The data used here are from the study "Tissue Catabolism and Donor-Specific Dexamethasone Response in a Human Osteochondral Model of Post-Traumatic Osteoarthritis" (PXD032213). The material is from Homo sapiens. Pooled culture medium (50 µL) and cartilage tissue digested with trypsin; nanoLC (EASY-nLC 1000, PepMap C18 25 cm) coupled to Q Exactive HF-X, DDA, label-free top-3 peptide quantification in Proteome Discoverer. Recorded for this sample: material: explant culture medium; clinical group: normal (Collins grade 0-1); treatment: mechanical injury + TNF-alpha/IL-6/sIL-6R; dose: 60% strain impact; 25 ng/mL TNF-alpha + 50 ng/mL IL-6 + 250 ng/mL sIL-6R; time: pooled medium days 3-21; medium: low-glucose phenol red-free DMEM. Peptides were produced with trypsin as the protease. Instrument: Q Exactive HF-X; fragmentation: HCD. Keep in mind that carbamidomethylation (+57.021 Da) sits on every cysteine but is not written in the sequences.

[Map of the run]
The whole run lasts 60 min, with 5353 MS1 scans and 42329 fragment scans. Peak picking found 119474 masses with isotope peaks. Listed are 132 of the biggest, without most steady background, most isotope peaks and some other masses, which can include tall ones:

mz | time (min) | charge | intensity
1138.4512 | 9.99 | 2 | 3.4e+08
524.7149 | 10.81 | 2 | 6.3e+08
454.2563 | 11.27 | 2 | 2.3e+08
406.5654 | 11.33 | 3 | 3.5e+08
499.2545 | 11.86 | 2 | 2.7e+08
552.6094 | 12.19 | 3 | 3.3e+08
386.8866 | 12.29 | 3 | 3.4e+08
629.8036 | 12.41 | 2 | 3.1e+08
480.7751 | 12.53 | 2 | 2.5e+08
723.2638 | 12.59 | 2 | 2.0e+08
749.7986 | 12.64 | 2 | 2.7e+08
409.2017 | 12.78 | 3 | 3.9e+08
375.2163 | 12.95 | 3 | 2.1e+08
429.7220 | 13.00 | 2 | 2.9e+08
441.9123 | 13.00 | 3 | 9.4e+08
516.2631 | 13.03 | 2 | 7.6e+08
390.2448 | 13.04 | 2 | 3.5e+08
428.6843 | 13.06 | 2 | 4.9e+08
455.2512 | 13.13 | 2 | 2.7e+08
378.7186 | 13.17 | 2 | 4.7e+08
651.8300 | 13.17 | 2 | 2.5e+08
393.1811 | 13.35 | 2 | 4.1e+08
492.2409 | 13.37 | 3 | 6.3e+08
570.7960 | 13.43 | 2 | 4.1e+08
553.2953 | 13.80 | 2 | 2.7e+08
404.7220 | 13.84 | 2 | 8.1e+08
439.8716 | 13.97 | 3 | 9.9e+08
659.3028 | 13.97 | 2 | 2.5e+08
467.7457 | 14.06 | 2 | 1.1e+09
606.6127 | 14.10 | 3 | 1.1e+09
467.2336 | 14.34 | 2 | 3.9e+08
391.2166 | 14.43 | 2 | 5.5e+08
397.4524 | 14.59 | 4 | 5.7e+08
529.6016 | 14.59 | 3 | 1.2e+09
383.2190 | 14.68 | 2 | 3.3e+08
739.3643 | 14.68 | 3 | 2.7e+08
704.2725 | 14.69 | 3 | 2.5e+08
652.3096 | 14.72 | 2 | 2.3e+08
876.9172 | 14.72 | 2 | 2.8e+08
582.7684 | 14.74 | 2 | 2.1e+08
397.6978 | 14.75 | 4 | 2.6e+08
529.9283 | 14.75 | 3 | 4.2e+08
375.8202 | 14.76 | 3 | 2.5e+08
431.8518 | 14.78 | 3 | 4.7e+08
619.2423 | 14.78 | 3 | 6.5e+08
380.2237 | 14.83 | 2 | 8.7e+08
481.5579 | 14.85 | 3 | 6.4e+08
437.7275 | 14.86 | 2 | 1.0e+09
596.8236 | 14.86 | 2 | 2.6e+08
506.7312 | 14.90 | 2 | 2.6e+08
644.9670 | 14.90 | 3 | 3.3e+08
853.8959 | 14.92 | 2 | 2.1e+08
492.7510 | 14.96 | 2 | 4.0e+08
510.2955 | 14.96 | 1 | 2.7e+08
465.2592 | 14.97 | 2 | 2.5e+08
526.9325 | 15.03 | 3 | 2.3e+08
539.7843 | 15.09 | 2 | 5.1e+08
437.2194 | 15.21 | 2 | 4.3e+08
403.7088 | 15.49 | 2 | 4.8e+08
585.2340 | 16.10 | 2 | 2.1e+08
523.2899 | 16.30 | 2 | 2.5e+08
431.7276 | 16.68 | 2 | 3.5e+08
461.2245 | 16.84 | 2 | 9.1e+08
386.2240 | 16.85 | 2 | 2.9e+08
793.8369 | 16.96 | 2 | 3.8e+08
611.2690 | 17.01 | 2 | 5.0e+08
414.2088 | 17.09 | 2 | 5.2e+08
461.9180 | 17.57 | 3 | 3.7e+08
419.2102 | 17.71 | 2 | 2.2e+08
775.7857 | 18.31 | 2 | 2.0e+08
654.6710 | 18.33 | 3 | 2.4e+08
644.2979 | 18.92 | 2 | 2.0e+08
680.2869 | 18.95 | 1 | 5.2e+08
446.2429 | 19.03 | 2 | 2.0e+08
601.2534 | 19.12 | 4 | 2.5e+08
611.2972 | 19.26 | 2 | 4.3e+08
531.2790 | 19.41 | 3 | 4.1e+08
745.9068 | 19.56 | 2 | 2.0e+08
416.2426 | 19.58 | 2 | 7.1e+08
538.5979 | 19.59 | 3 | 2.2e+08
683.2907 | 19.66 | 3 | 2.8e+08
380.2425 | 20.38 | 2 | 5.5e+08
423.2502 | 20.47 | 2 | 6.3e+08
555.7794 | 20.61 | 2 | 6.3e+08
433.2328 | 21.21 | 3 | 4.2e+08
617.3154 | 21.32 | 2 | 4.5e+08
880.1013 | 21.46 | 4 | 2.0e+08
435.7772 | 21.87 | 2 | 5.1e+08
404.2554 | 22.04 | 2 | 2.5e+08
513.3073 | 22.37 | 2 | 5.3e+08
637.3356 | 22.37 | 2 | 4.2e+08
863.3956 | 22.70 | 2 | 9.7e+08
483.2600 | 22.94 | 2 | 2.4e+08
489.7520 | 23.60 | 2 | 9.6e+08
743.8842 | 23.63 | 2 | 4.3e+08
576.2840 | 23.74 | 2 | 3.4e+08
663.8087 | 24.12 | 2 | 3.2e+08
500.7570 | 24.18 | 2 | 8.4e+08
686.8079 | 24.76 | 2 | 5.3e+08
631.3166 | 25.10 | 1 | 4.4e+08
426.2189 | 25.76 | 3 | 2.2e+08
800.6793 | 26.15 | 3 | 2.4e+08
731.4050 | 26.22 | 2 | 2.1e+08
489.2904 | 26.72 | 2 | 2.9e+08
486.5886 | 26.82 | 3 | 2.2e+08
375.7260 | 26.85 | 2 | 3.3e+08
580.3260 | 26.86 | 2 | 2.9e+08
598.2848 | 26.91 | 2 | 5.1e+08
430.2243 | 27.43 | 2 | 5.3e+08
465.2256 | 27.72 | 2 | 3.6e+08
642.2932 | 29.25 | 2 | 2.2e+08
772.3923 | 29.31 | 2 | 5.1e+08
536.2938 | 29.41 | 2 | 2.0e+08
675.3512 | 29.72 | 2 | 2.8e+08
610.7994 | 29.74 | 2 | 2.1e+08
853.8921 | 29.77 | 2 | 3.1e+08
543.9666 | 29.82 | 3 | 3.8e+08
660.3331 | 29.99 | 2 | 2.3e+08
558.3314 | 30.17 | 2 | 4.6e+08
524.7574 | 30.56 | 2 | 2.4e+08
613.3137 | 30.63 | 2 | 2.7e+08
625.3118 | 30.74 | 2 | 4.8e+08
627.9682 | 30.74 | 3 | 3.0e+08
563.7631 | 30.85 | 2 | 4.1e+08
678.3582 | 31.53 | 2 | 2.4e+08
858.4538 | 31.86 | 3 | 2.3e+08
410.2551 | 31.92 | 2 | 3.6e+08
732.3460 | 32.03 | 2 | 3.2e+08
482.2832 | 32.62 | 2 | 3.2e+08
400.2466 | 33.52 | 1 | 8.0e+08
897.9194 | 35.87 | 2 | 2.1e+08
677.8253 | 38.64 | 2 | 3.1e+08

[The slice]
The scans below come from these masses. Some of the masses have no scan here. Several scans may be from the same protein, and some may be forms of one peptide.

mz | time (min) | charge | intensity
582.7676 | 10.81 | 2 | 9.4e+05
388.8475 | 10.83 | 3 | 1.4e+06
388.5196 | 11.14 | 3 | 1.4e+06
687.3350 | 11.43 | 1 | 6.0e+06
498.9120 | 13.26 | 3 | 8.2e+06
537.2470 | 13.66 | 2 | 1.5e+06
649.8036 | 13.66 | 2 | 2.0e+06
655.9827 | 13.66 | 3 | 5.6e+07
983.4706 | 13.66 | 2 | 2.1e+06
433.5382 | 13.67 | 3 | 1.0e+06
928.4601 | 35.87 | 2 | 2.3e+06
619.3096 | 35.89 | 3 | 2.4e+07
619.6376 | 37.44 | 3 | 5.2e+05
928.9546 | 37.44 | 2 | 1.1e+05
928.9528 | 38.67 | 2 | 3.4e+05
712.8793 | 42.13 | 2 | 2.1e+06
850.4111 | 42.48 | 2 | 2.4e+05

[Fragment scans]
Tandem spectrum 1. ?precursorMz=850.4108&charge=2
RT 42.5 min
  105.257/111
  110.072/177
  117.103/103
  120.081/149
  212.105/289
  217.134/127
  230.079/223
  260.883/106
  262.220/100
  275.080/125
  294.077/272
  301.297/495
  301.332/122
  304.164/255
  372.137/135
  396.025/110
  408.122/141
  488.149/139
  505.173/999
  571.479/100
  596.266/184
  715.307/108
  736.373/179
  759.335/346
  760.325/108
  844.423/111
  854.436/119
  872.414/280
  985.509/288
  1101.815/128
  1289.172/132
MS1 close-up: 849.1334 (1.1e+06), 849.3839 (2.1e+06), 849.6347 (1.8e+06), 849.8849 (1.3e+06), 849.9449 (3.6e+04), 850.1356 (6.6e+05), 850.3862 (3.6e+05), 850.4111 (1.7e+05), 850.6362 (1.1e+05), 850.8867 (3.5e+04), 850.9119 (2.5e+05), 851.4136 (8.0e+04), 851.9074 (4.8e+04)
Putative IDs:
1) THEDLYIIPIPNCD [99%]
Labelled peaks:
505.173: y4
759.335: b6
212.105: PN internal
985.509: b8
872.414: b7
294.077: y2
596.266: b5
110.072: imm(H)
408.122: y3
488.149: y4-NH3
372.137: PNC internal
275.080: NC internal
844.423: a7
715.307: y6

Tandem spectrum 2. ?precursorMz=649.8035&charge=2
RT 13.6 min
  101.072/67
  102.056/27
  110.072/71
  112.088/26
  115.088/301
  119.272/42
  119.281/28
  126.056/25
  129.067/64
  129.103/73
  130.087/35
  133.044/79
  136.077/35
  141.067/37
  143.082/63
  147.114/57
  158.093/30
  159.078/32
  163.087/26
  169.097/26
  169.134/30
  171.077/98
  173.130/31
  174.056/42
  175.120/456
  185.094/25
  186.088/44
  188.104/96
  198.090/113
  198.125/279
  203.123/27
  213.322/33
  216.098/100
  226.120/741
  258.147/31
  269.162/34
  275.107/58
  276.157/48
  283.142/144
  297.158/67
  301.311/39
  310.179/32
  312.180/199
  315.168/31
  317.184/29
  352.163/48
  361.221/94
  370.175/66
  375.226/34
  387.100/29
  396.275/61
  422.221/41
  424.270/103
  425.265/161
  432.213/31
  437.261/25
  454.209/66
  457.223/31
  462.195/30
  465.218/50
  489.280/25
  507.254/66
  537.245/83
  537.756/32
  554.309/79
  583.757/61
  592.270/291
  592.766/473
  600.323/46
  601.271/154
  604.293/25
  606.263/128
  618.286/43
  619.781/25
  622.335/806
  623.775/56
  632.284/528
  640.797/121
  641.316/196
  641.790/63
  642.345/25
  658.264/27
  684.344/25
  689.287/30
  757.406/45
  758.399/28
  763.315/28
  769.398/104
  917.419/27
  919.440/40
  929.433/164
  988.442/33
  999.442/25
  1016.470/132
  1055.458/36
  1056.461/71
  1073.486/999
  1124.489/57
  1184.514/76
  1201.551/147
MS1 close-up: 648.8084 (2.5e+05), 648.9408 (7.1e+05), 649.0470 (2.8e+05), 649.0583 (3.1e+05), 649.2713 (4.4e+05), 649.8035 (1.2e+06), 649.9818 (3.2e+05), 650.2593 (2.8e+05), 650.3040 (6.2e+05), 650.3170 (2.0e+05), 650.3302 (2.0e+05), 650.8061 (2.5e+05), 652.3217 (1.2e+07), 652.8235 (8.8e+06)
Putative IDs:
1) PQGSCQSELHR [99%]
Labelled peaks:
1073.486: y9
226.120: b2
592.766: y10-NH3++
175.120: y1
592.270: y10-H2O++
198.125: a2
312.180: y2
929.433: y7
425.265: y3
601.271: y10++
1201.551: y10
283.142: b3
1016.470: y8
640.797: precursor-H2O++
198.090: QS-H2O internal
769.398: y6
216.098: QS internal
188.104: QS-CO internal
537.245: y9++
554.309: y4
133.044: imm(C(cam))
1184.514: y10-NH3
1056.461: y9-NH3
110.072: imm(H)
101.072: imm(Q)
370.175: b4
1124.489: b10
465.218: y7++
352.163: b4-H2O
186.088: QG internal
158.093: y1-NH3
102.056: imm(E)
658.264: b6
112.088: imm(R-NH3)
999.442: y8-NH3

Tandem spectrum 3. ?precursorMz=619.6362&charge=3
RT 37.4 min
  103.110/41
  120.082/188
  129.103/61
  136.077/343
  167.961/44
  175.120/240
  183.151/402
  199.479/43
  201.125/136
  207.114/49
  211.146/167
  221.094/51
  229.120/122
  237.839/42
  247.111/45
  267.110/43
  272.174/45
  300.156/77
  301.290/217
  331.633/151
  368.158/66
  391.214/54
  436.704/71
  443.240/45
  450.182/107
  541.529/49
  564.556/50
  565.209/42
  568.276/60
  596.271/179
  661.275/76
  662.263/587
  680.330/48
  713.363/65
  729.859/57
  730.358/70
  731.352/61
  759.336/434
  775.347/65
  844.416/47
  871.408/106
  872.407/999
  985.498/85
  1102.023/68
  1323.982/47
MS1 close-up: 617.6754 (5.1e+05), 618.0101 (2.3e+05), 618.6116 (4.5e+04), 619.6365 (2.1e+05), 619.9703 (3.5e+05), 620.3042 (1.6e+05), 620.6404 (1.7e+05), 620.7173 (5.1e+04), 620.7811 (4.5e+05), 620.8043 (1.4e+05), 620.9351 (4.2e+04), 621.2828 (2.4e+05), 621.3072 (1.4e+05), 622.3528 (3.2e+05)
Relative to scan 1, the neutral mass is about 157.08 Da heavier. Shared peaks include scan 1's b5, b6, b7 and b8. Shifted by that mass: that scan's y3 to 565.209 (y4 here), y4 to 662.263 (y5 here).
Putative IDs:
1) THEDLYIIPIPN(+0.98)CDR [99%]
Labelled peaks:
872.407: b7
662.263: y5
759.336: b6
183.151: IP-CO internal
136.077: imm(Y)
175.120: y1
596.271: b5
211.146: IP internal
331.633: y5++
201.125: DL-CO internal
229.120: DL internal
450.182: y3
985.498: b8
436.704: y7++
368.158: b3
775.347: y6
568.276: a5
267.110: HE internal
565.209: y4

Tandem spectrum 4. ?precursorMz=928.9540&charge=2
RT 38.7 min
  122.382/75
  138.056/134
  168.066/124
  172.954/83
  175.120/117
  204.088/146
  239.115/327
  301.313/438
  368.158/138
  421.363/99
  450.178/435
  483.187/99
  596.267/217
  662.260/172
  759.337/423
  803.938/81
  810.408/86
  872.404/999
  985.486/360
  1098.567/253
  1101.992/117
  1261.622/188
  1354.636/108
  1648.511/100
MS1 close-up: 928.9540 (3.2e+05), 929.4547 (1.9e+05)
Same neutral mass as scan 3, in a different charge state. Shared peaks include that scan's b3, b5, b6, b7, y1, y3 and y5.
Putative IDs:
1) THEDLYIIPIPN(+0.98)CDR [99%]
Labelled peaks:
872.404: b7
450.178: y3
759.337: b6
239.115: b2
1098.567: y9
596.267: b5
1261.622: y10
662.260: y5
368.158: b3
175.120: y1
483.187: b4

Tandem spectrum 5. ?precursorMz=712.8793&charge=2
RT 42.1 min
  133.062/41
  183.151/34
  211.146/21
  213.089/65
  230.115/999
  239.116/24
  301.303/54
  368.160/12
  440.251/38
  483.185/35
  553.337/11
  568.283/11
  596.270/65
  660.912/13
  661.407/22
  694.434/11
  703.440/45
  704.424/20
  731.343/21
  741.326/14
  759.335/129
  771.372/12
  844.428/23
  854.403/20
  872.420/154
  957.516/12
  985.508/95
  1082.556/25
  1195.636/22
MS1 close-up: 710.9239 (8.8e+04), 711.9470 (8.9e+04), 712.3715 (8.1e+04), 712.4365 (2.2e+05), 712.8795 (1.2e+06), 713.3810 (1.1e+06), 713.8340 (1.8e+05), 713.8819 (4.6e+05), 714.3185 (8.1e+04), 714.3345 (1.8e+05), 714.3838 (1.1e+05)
Compared with scan 1, the neutral mass is about 275.06 Da lighter. Shared peaks include scan 1's b5, b6, b7 and b8. Moved by the same mass: that scan's y3 to 133.062 (y1 here), y4 to 230.115 (y2 here), y6 to 440.251 (y4 here).
Putative IDs:
1) THEDLYIIPIPN [99%]
Labelled peaks:
230.115: y2
872.420: b7
759.335: b6
985.508: b8
596.270: b5
213.089: y2-NH3
133.062: y1
440.251: y4
483.185: b4
183.151: IP-CO internal
1082.556: b9
239.116: b2
844.428: a7
1195.636: b10
731.343: a6
211.146: IP internal
854.403: b7-H2O
741.326: b6-H2O
957.516: a8
368.160: b3
553.337: y5

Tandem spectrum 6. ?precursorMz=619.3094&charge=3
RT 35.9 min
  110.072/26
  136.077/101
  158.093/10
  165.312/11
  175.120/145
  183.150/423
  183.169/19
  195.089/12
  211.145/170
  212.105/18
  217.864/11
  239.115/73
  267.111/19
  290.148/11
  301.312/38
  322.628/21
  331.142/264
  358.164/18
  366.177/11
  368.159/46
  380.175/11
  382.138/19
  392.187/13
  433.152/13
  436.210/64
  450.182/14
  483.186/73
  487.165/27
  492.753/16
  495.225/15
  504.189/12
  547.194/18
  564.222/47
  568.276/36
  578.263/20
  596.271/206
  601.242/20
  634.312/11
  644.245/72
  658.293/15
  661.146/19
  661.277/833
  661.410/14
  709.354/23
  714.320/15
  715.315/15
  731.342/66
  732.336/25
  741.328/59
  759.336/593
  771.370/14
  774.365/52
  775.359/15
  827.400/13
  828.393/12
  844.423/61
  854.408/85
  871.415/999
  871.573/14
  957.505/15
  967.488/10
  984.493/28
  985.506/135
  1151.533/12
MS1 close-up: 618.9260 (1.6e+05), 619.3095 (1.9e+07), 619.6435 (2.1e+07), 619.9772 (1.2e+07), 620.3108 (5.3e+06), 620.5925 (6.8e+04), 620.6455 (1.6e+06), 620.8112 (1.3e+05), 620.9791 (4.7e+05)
Against scan 3, this peptide measures about 0.98 Da lighter. Recurring here: scan 3's b3, b5, b6, b8, y1 and y3. Shifted by that mass, divided by the ion's charge: that scan's y4 to 564.222, y5 to 661.277, y5++ to 331.142, y6 to 774.365, y7++ to 436.210.
Putative IDs:
1) THEDLYIIPIPNCDR [99%]
Labelled peaks:
871.415: y7
661.277: y5
759.336: b6
183.150: IP-CO internal
331.142: y5++
596.271: b5
211.145: IP internal
175.120: y1
985.506: b8
136.077: imm(Y)
854.408: b7-H2O
239.115: b2
483.186: b4
644.245: y5-NH3
731.342: a6
436.210: y7++
741.328: b6-H2O
774.365: y6
564.222: y4
368.159: b3
568.276: a5
984.493: y8
487.165: PNCD internal
110.072: imm(H)
322.628: y5-NH3++
578.263: b5-H2O
267.111: HE internal
382.138: HED internal
212.105: PN internal
358.164: EDL internal
547.194: y4-NH3
492.753: y8++
495.225: HEDL internal
957.505: a8
450.182: y3
392.187: DLY internal
433.152: y3-NH3
380.175: b6++
290.148: y2
967.488: b8-H2O
158.093: y1-NH3

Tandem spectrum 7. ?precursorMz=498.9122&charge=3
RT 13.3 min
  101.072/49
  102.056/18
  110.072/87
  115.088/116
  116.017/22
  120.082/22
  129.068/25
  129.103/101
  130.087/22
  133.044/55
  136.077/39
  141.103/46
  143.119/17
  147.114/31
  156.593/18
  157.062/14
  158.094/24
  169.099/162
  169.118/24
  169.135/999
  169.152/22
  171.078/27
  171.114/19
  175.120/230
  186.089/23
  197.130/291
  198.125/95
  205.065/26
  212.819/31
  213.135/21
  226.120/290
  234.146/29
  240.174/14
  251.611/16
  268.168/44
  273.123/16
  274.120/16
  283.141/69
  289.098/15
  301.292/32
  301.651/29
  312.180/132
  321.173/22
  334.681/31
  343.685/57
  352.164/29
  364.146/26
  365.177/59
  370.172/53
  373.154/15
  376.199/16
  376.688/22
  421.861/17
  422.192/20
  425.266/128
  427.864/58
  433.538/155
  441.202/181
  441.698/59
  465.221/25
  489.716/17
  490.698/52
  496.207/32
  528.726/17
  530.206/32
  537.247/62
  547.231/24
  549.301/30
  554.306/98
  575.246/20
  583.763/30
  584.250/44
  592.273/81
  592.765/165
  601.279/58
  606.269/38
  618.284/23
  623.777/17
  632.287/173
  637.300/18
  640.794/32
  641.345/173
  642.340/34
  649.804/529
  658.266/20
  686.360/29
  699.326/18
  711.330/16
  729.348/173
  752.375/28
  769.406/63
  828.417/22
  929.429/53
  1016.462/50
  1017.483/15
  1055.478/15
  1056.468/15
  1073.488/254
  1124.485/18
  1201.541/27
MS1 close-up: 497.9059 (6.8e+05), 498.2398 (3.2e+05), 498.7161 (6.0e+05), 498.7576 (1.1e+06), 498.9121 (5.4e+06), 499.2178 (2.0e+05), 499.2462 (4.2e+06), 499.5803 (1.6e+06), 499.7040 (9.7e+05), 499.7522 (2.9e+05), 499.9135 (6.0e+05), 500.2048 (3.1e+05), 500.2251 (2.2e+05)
Relative to scan 2, the neutral mass is about 196.12 Da heavier. Recurring here: scan 2's y6, y7, y7++, y8, y9, y9++, y10 and y10++.
Putative IDs:
1) PVPQGSCQSELHR [99%]
Labelled peaks:
169.135: a2
649.804: y11++
197.130: b2
226.120: PQ internal
1073.488: y9
175.120: y1
641.345: y5
592.765: y10-NH3++
433.538: y11+++
312.180: y2
425.266: y3
554.306: y4
198.125: PQ-CO internal
110.072: imm(H)
592.273: y10-H2O++
283.141: PQG internal
769.406: y6
537.247: y9++
601.279: y10++
133.044: imm(C(cam))
929.429: y7
370.172: PQGS internal
1016.462: y8
101.072: imm(Q)
530.206: PQGSC internal
640.794: y11-H2O++
752.375: y6-NH3
1201.541: y10
465.221: y7++
158.094: y1-NH3
186.089: QG internal
376.688: y6-NH3++
321.173: y5++
213.135: y3++
658.266: PQGSCQ internal
699.326: y12++
156.593: y2++
102.056: imm(E)
528.726: y9-NH3++
273.123: QGS internal
376.199: y6-H2O++
1056.468: y9-NH3
1055.478: y9-H2O
289.098: CQ internal

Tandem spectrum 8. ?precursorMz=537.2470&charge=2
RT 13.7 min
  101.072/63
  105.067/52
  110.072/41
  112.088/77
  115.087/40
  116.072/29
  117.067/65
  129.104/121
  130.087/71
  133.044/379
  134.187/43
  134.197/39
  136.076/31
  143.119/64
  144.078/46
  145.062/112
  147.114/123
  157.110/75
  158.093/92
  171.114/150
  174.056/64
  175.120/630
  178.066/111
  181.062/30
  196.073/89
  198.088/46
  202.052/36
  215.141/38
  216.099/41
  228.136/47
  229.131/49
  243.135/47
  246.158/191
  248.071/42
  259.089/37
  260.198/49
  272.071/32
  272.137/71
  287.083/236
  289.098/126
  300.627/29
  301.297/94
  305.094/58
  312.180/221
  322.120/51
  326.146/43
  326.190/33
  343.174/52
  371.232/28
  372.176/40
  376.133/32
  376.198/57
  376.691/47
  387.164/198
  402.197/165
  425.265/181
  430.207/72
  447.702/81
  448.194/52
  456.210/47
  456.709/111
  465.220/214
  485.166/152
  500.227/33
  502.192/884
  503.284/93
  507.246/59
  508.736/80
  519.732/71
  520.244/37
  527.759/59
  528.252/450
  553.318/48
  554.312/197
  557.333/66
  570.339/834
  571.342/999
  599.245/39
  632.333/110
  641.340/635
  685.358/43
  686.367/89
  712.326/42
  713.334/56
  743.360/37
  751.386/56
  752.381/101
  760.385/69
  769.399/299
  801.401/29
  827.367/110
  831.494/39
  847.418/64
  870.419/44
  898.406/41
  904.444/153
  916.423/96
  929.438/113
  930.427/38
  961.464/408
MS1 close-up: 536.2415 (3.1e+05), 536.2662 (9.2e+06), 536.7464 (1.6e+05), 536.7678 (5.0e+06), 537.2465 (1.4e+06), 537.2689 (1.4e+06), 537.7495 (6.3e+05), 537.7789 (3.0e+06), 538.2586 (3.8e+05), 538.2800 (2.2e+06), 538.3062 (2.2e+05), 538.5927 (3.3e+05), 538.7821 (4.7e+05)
Compared with scan 2, this peptide measures about 225.11 Da lighter. The two peak together, so the shorter may have broken off the longer in the ion source. The peaks in common include scan 2's y1, y2, y3, y4, y6, y7 and y7++. Moved by the same mass: that scan's b4 to 145.062 (b2 here).
Putative IDs:
1) GSCQSELHR [99%]
Labelled peaks:
641.340: y5
175.120: y1
133.044: imm(C(cam))
769.399: y6
287.083: b3-H2O
312.180: y2
465.220: y7++
554.312: y4
425.265: y3
929.438: y7
145.062: b2
456.709: y7-NH3++
752.381: y6-NH3
158.093: y1-NH3
508.736: y8++
112.088: imm(R-NH3)
157.110: y1-H2O
117.067: a2
101.072: imm(Q)
305.094: b3
376.198: y6-H2O++
751.386: y6-H2O
456.210: y7-H2O++
376.691: y6-NH3++
110.072: imm(H)
500.227: y8-NH3++
376.133: SCQ internal

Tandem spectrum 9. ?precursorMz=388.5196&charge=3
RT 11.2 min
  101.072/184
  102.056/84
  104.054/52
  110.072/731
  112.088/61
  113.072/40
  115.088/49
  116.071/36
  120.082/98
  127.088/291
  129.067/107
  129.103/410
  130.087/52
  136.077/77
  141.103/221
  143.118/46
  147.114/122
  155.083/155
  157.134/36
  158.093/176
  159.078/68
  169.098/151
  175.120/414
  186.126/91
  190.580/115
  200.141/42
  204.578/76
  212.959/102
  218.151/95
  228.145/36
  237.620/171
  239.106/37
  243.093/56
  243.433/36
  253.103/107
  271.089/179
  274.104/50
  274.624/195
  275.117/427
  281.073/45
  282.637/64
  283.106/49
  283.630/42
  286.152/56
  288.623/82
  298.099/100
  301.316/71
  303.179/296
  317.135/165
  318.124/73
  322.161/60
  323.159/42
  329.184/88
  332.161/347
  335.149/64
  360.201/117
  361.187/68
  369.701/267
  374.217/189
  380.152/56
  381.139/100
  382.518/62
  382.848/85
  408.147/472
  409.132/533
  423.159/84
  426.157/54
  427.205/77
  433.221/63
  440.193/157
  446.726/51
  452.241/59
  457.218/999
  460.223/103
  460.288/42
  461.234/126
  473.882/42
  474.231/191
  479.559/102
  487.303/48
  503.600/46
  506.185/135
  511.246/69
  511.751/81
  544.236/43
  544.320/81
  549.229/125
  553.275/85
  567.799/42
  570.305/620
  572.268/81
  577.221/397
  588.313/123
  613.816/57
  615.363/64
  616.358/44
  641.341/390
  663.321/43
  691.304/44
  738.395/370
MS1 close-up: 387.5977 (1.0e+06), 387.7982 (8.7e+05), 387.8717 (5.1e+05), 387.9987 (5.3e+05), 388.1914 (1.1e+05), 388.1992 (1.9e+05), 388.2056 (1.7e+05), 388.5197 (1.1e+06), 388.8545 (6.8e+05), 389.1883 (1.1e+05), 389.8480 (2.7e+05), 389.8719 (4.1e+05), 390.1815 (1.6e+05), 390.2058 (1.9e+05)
Putative IDs:
1) QCHPALD(-18.01)GQR [90%]
Labelled peaks:
457.218: y4
110.072: imm(H)
570.305: y5
409.132: b3-NH3
408.147: b3-H2O
175.120: y1
577.221: b5-NH3
641.341: y6
738.395: y7
303.179: y2
369.701: y7++
141.103: PA-CO internal
101.072: a1
271.089: b2-H2O
158.093: y1-NH3
440.193: y4-NH3
169.098: PA internal
506.185: b4-NH3
360.201: y3
253.103: b4-H2O++
298.099: CH internal
382.848: precursor-NH3+++
553.275: y5-NH3
288.623: b5-H2O++
204.578: b3-H2O++
361.187: y7-NH3++
382.518: precursor-H2O+++
112.088: imm(R-NH3)
286.152: y2-NH3
426.157: b3
283.106: D(-18.01)GQ internal

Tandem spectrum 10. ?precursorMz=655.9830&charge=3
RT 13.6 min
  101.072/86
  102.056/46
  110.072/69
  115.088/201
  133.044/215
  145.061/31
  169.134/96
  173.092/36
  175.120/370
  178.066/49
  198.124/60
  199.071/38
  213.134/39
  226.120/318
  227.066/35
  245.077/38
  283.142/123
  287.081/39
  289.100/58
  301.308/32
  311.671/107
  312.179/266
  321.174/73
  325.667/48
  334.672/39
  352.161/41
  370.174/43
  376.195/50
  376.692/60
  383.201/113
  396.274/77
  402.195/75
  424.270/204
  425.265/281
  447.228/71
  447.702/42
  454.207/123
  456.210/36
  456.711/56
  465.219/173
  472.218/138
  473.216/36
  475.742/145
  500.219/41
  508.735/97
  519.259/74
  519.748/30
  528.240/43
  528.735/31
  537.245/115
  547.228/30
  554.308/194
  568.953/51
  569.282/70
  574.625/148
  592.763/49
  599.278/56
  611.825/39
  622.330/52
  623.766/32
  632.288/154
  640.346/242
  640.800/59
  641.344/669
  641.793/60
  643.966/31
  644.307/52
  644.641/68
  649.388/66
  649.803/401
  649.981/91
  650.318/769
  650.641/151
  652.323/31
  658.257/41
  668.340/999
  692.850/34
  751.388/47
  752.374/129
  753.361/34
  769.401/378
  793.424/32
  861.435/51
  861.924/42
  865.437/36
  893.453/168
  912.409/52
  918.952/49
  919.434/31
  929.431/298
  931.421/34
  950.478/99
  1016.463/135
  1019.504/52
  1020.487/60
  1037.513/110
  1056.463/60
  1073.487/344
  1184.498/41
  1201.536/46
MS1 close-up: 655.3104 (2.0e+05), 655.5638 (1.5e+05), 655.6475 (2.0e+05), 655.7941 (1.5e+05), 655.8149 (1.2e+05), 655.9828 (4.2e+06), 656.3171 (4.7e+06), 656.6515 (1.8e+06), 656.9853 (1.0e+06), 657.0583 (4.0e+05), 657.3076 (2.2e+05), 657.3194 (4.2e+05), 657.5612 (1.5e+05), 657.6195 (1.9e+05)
Against scan 7, this peptide measures about 471.21 Da heavier. Recurring here: that scan's y6, y7, y7++, y8, y9, y9++, y10 and y11++. Shifted by that mass: scan 7's b2 to 668.340 (b6 here).
Putative IDs:
1) EDARPVPQGSCQSELHR [99%]
Labelled peaks:
668.340: b6
641.344: y5
649.803: y11++
769.401: y6
175.120: y1
1073.487: y9
226.120: PQ internal
929.431: y7
425.265: y3
312.179: y2
640.346: a6
133.044: imm(C(cam))
424.270: ARPV internal
554.308: y4
465.219: y7++
893.453: b8
574.625: y15+++
475.742: b9++
472.218: b4
1016.463: y8
752.374: y6-NH3
454.207: b4-H2O
283.142: PQG internal
537.245: y9++
383.201: b7++
1037.513: b10
950.478: b9
508.735: y8++
649.981: precursor-H2O+++
101.072: imm(Q)
519.259: b10++
321.174: y5++
447.228: b8++
110.072: imm(H)
1020.487: b10-NH3
376.692: y6-NH3++
1056.463: y9-NH3
198.124: PQ-CO internal
640.800: y11-H2O++
289.100: CQ internal
599.278: b11++
456.711: y7-NH3++
912.409: y7-NH3
1019.504: b10-H2O
861.435: y15++
376.195: y6-H2O++
918.952: y16++
592.763: y10-NH3++
325.667: b6-H2O++
751.388: y6-H2O
1201.536: y10
102.056: a1
370.174: PQGS internal
528.240: y9-H2O++
500.219: y8-NH3++
213.134: y3++
334.672: b6++
245.077: b2
456.210: y7-H2O++
227.066: b2-H2O
528.735: y9-NH3++
145.061: GS internal

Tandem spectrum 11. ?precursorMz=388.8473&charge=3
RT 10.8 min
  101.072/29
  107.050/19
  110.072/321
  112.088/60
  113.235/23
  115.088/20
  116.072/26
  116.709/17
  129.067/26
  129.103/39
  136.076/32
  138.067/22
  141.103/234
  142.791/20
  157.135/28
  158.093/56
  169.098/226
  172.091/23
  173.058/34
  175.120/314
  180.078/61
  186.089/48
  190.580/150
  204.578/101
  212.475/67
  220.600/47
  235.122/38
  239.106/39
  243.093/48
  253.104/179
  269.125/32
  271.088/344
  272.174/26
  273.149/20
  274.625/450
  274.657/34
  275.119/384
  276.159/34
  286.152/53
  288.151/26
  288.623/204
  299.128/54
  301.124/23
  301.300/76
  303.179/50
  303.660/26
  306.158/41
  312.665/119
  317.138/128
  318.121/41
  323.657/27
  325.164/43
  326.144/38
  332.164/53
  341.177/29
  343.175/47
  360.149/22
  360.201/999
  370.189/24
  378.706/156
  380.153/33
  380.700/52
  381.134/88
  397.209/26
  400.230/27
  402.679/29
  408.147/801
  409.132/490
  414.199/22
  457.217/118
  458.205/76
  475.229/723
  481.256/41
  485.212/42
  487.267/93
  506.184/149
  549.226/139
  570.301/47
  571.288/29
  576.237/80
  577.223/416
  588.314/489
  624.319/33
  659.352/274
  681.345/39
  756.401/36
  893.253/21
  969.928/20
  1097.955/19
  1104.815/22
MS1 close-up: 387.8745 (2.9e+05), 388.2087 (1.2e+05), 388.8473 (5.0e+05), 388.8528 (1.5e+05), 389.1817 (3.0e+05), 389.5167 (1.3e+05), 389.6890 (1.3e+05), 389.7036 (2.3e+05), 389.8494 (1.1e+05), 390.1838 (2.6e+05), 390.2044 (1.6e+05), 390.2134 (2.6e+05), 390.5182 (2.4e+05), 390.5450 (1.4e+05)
Relative to scan 9, this peptide measures about 0.98 Da heavier. Recurring here: that scan's y1, y2 and y3.
Putative IDs:
1) (-17.03)-QCHPALDGQR [99%]
Labelled peaks:
360.201: y3
475.229: y4
409.132: b3
588.314: y5
577.223: b5
110.072: imm(H)
175.120: y1
659.352: y6
141.103: PA-CO internal
169.098: PA internal
378.706: y7++
506.184: b4
549.226: a5
457.217: y4-H2O
381.134: a3
458.205: y4-NH3
112.088: imm(R-NH3)
158.093: y1-NH3
286.152: y2-NH3
303.179: y2
186.089: GQ internal
343.175: y3-NH3
570.301: y5-H2O
306.158: HPA internal
235.122: HP internal
756.401: y7
173.058: DG internal
571.288: y5-NH3
101.072: imm(Q)
397.209: PALD internal
370.189: y7-NH3++
172.091: y3-NH3++
414.199: LDGQ internal

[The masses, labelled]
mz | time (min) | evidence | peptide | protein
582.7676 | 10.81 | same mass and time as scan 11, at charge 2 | (-17.03)-QCHPALDGQR | IGFBP4
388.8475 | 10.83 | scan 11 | (-17.03)-QCHPALDGQR | IGFBP4
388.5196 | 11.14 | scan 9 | QCHPALD(-18.01)GQR | IGFBP4
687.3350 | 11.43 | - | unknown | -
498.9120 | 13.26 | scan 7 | PVPQGSCQSELHR | IGFBP4
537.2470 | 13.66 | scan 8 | GSCQSELHR | IGFBP4
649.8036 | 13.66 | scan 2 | PQGSCQSELHR | IGFBP4
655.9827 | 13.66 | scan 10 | EDARPVPQGSCQSELHR | IGFBP4
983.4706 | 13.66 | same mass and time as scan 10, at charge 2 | EDARPVPQGSCQSELHR | IGFBP4
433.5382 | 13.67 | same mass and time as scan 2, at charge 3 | PQGSCQSELHR | IGFBP4
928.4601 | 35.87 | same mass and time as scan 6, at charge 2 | THEDLYIIPIPNCDR | IGFBP4
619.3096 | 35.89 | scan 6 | THEDLYIIPIPNCDR | IGFBP4
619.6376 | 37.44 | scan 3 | THEDLYIIPIPN(+0.98)CDR | IGFBP4
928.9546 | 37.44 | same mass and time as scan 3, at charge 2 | THEDLYIIPIPN(+0.98)CDR | IGFBP4
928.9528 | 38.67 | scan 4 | THEDLYIIPIPN(+0.98)CDR | IGFBP4
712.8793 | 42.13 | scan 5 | THEDLYIIPIPN | IGFBP4
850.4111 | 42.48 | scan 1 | THEDLYIIPIPNCD | IGFBP4

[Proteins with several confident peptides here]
- Scans 1, 2, 3, 4, 5, 6, 7, 8, 9, 10 and 11: 8 peptides of Insulin-like growth factor-binding protein 4 (IGFBP4, P22692). These scans cover residues 164-180, 192-206 and 214-223 of its 258 residues.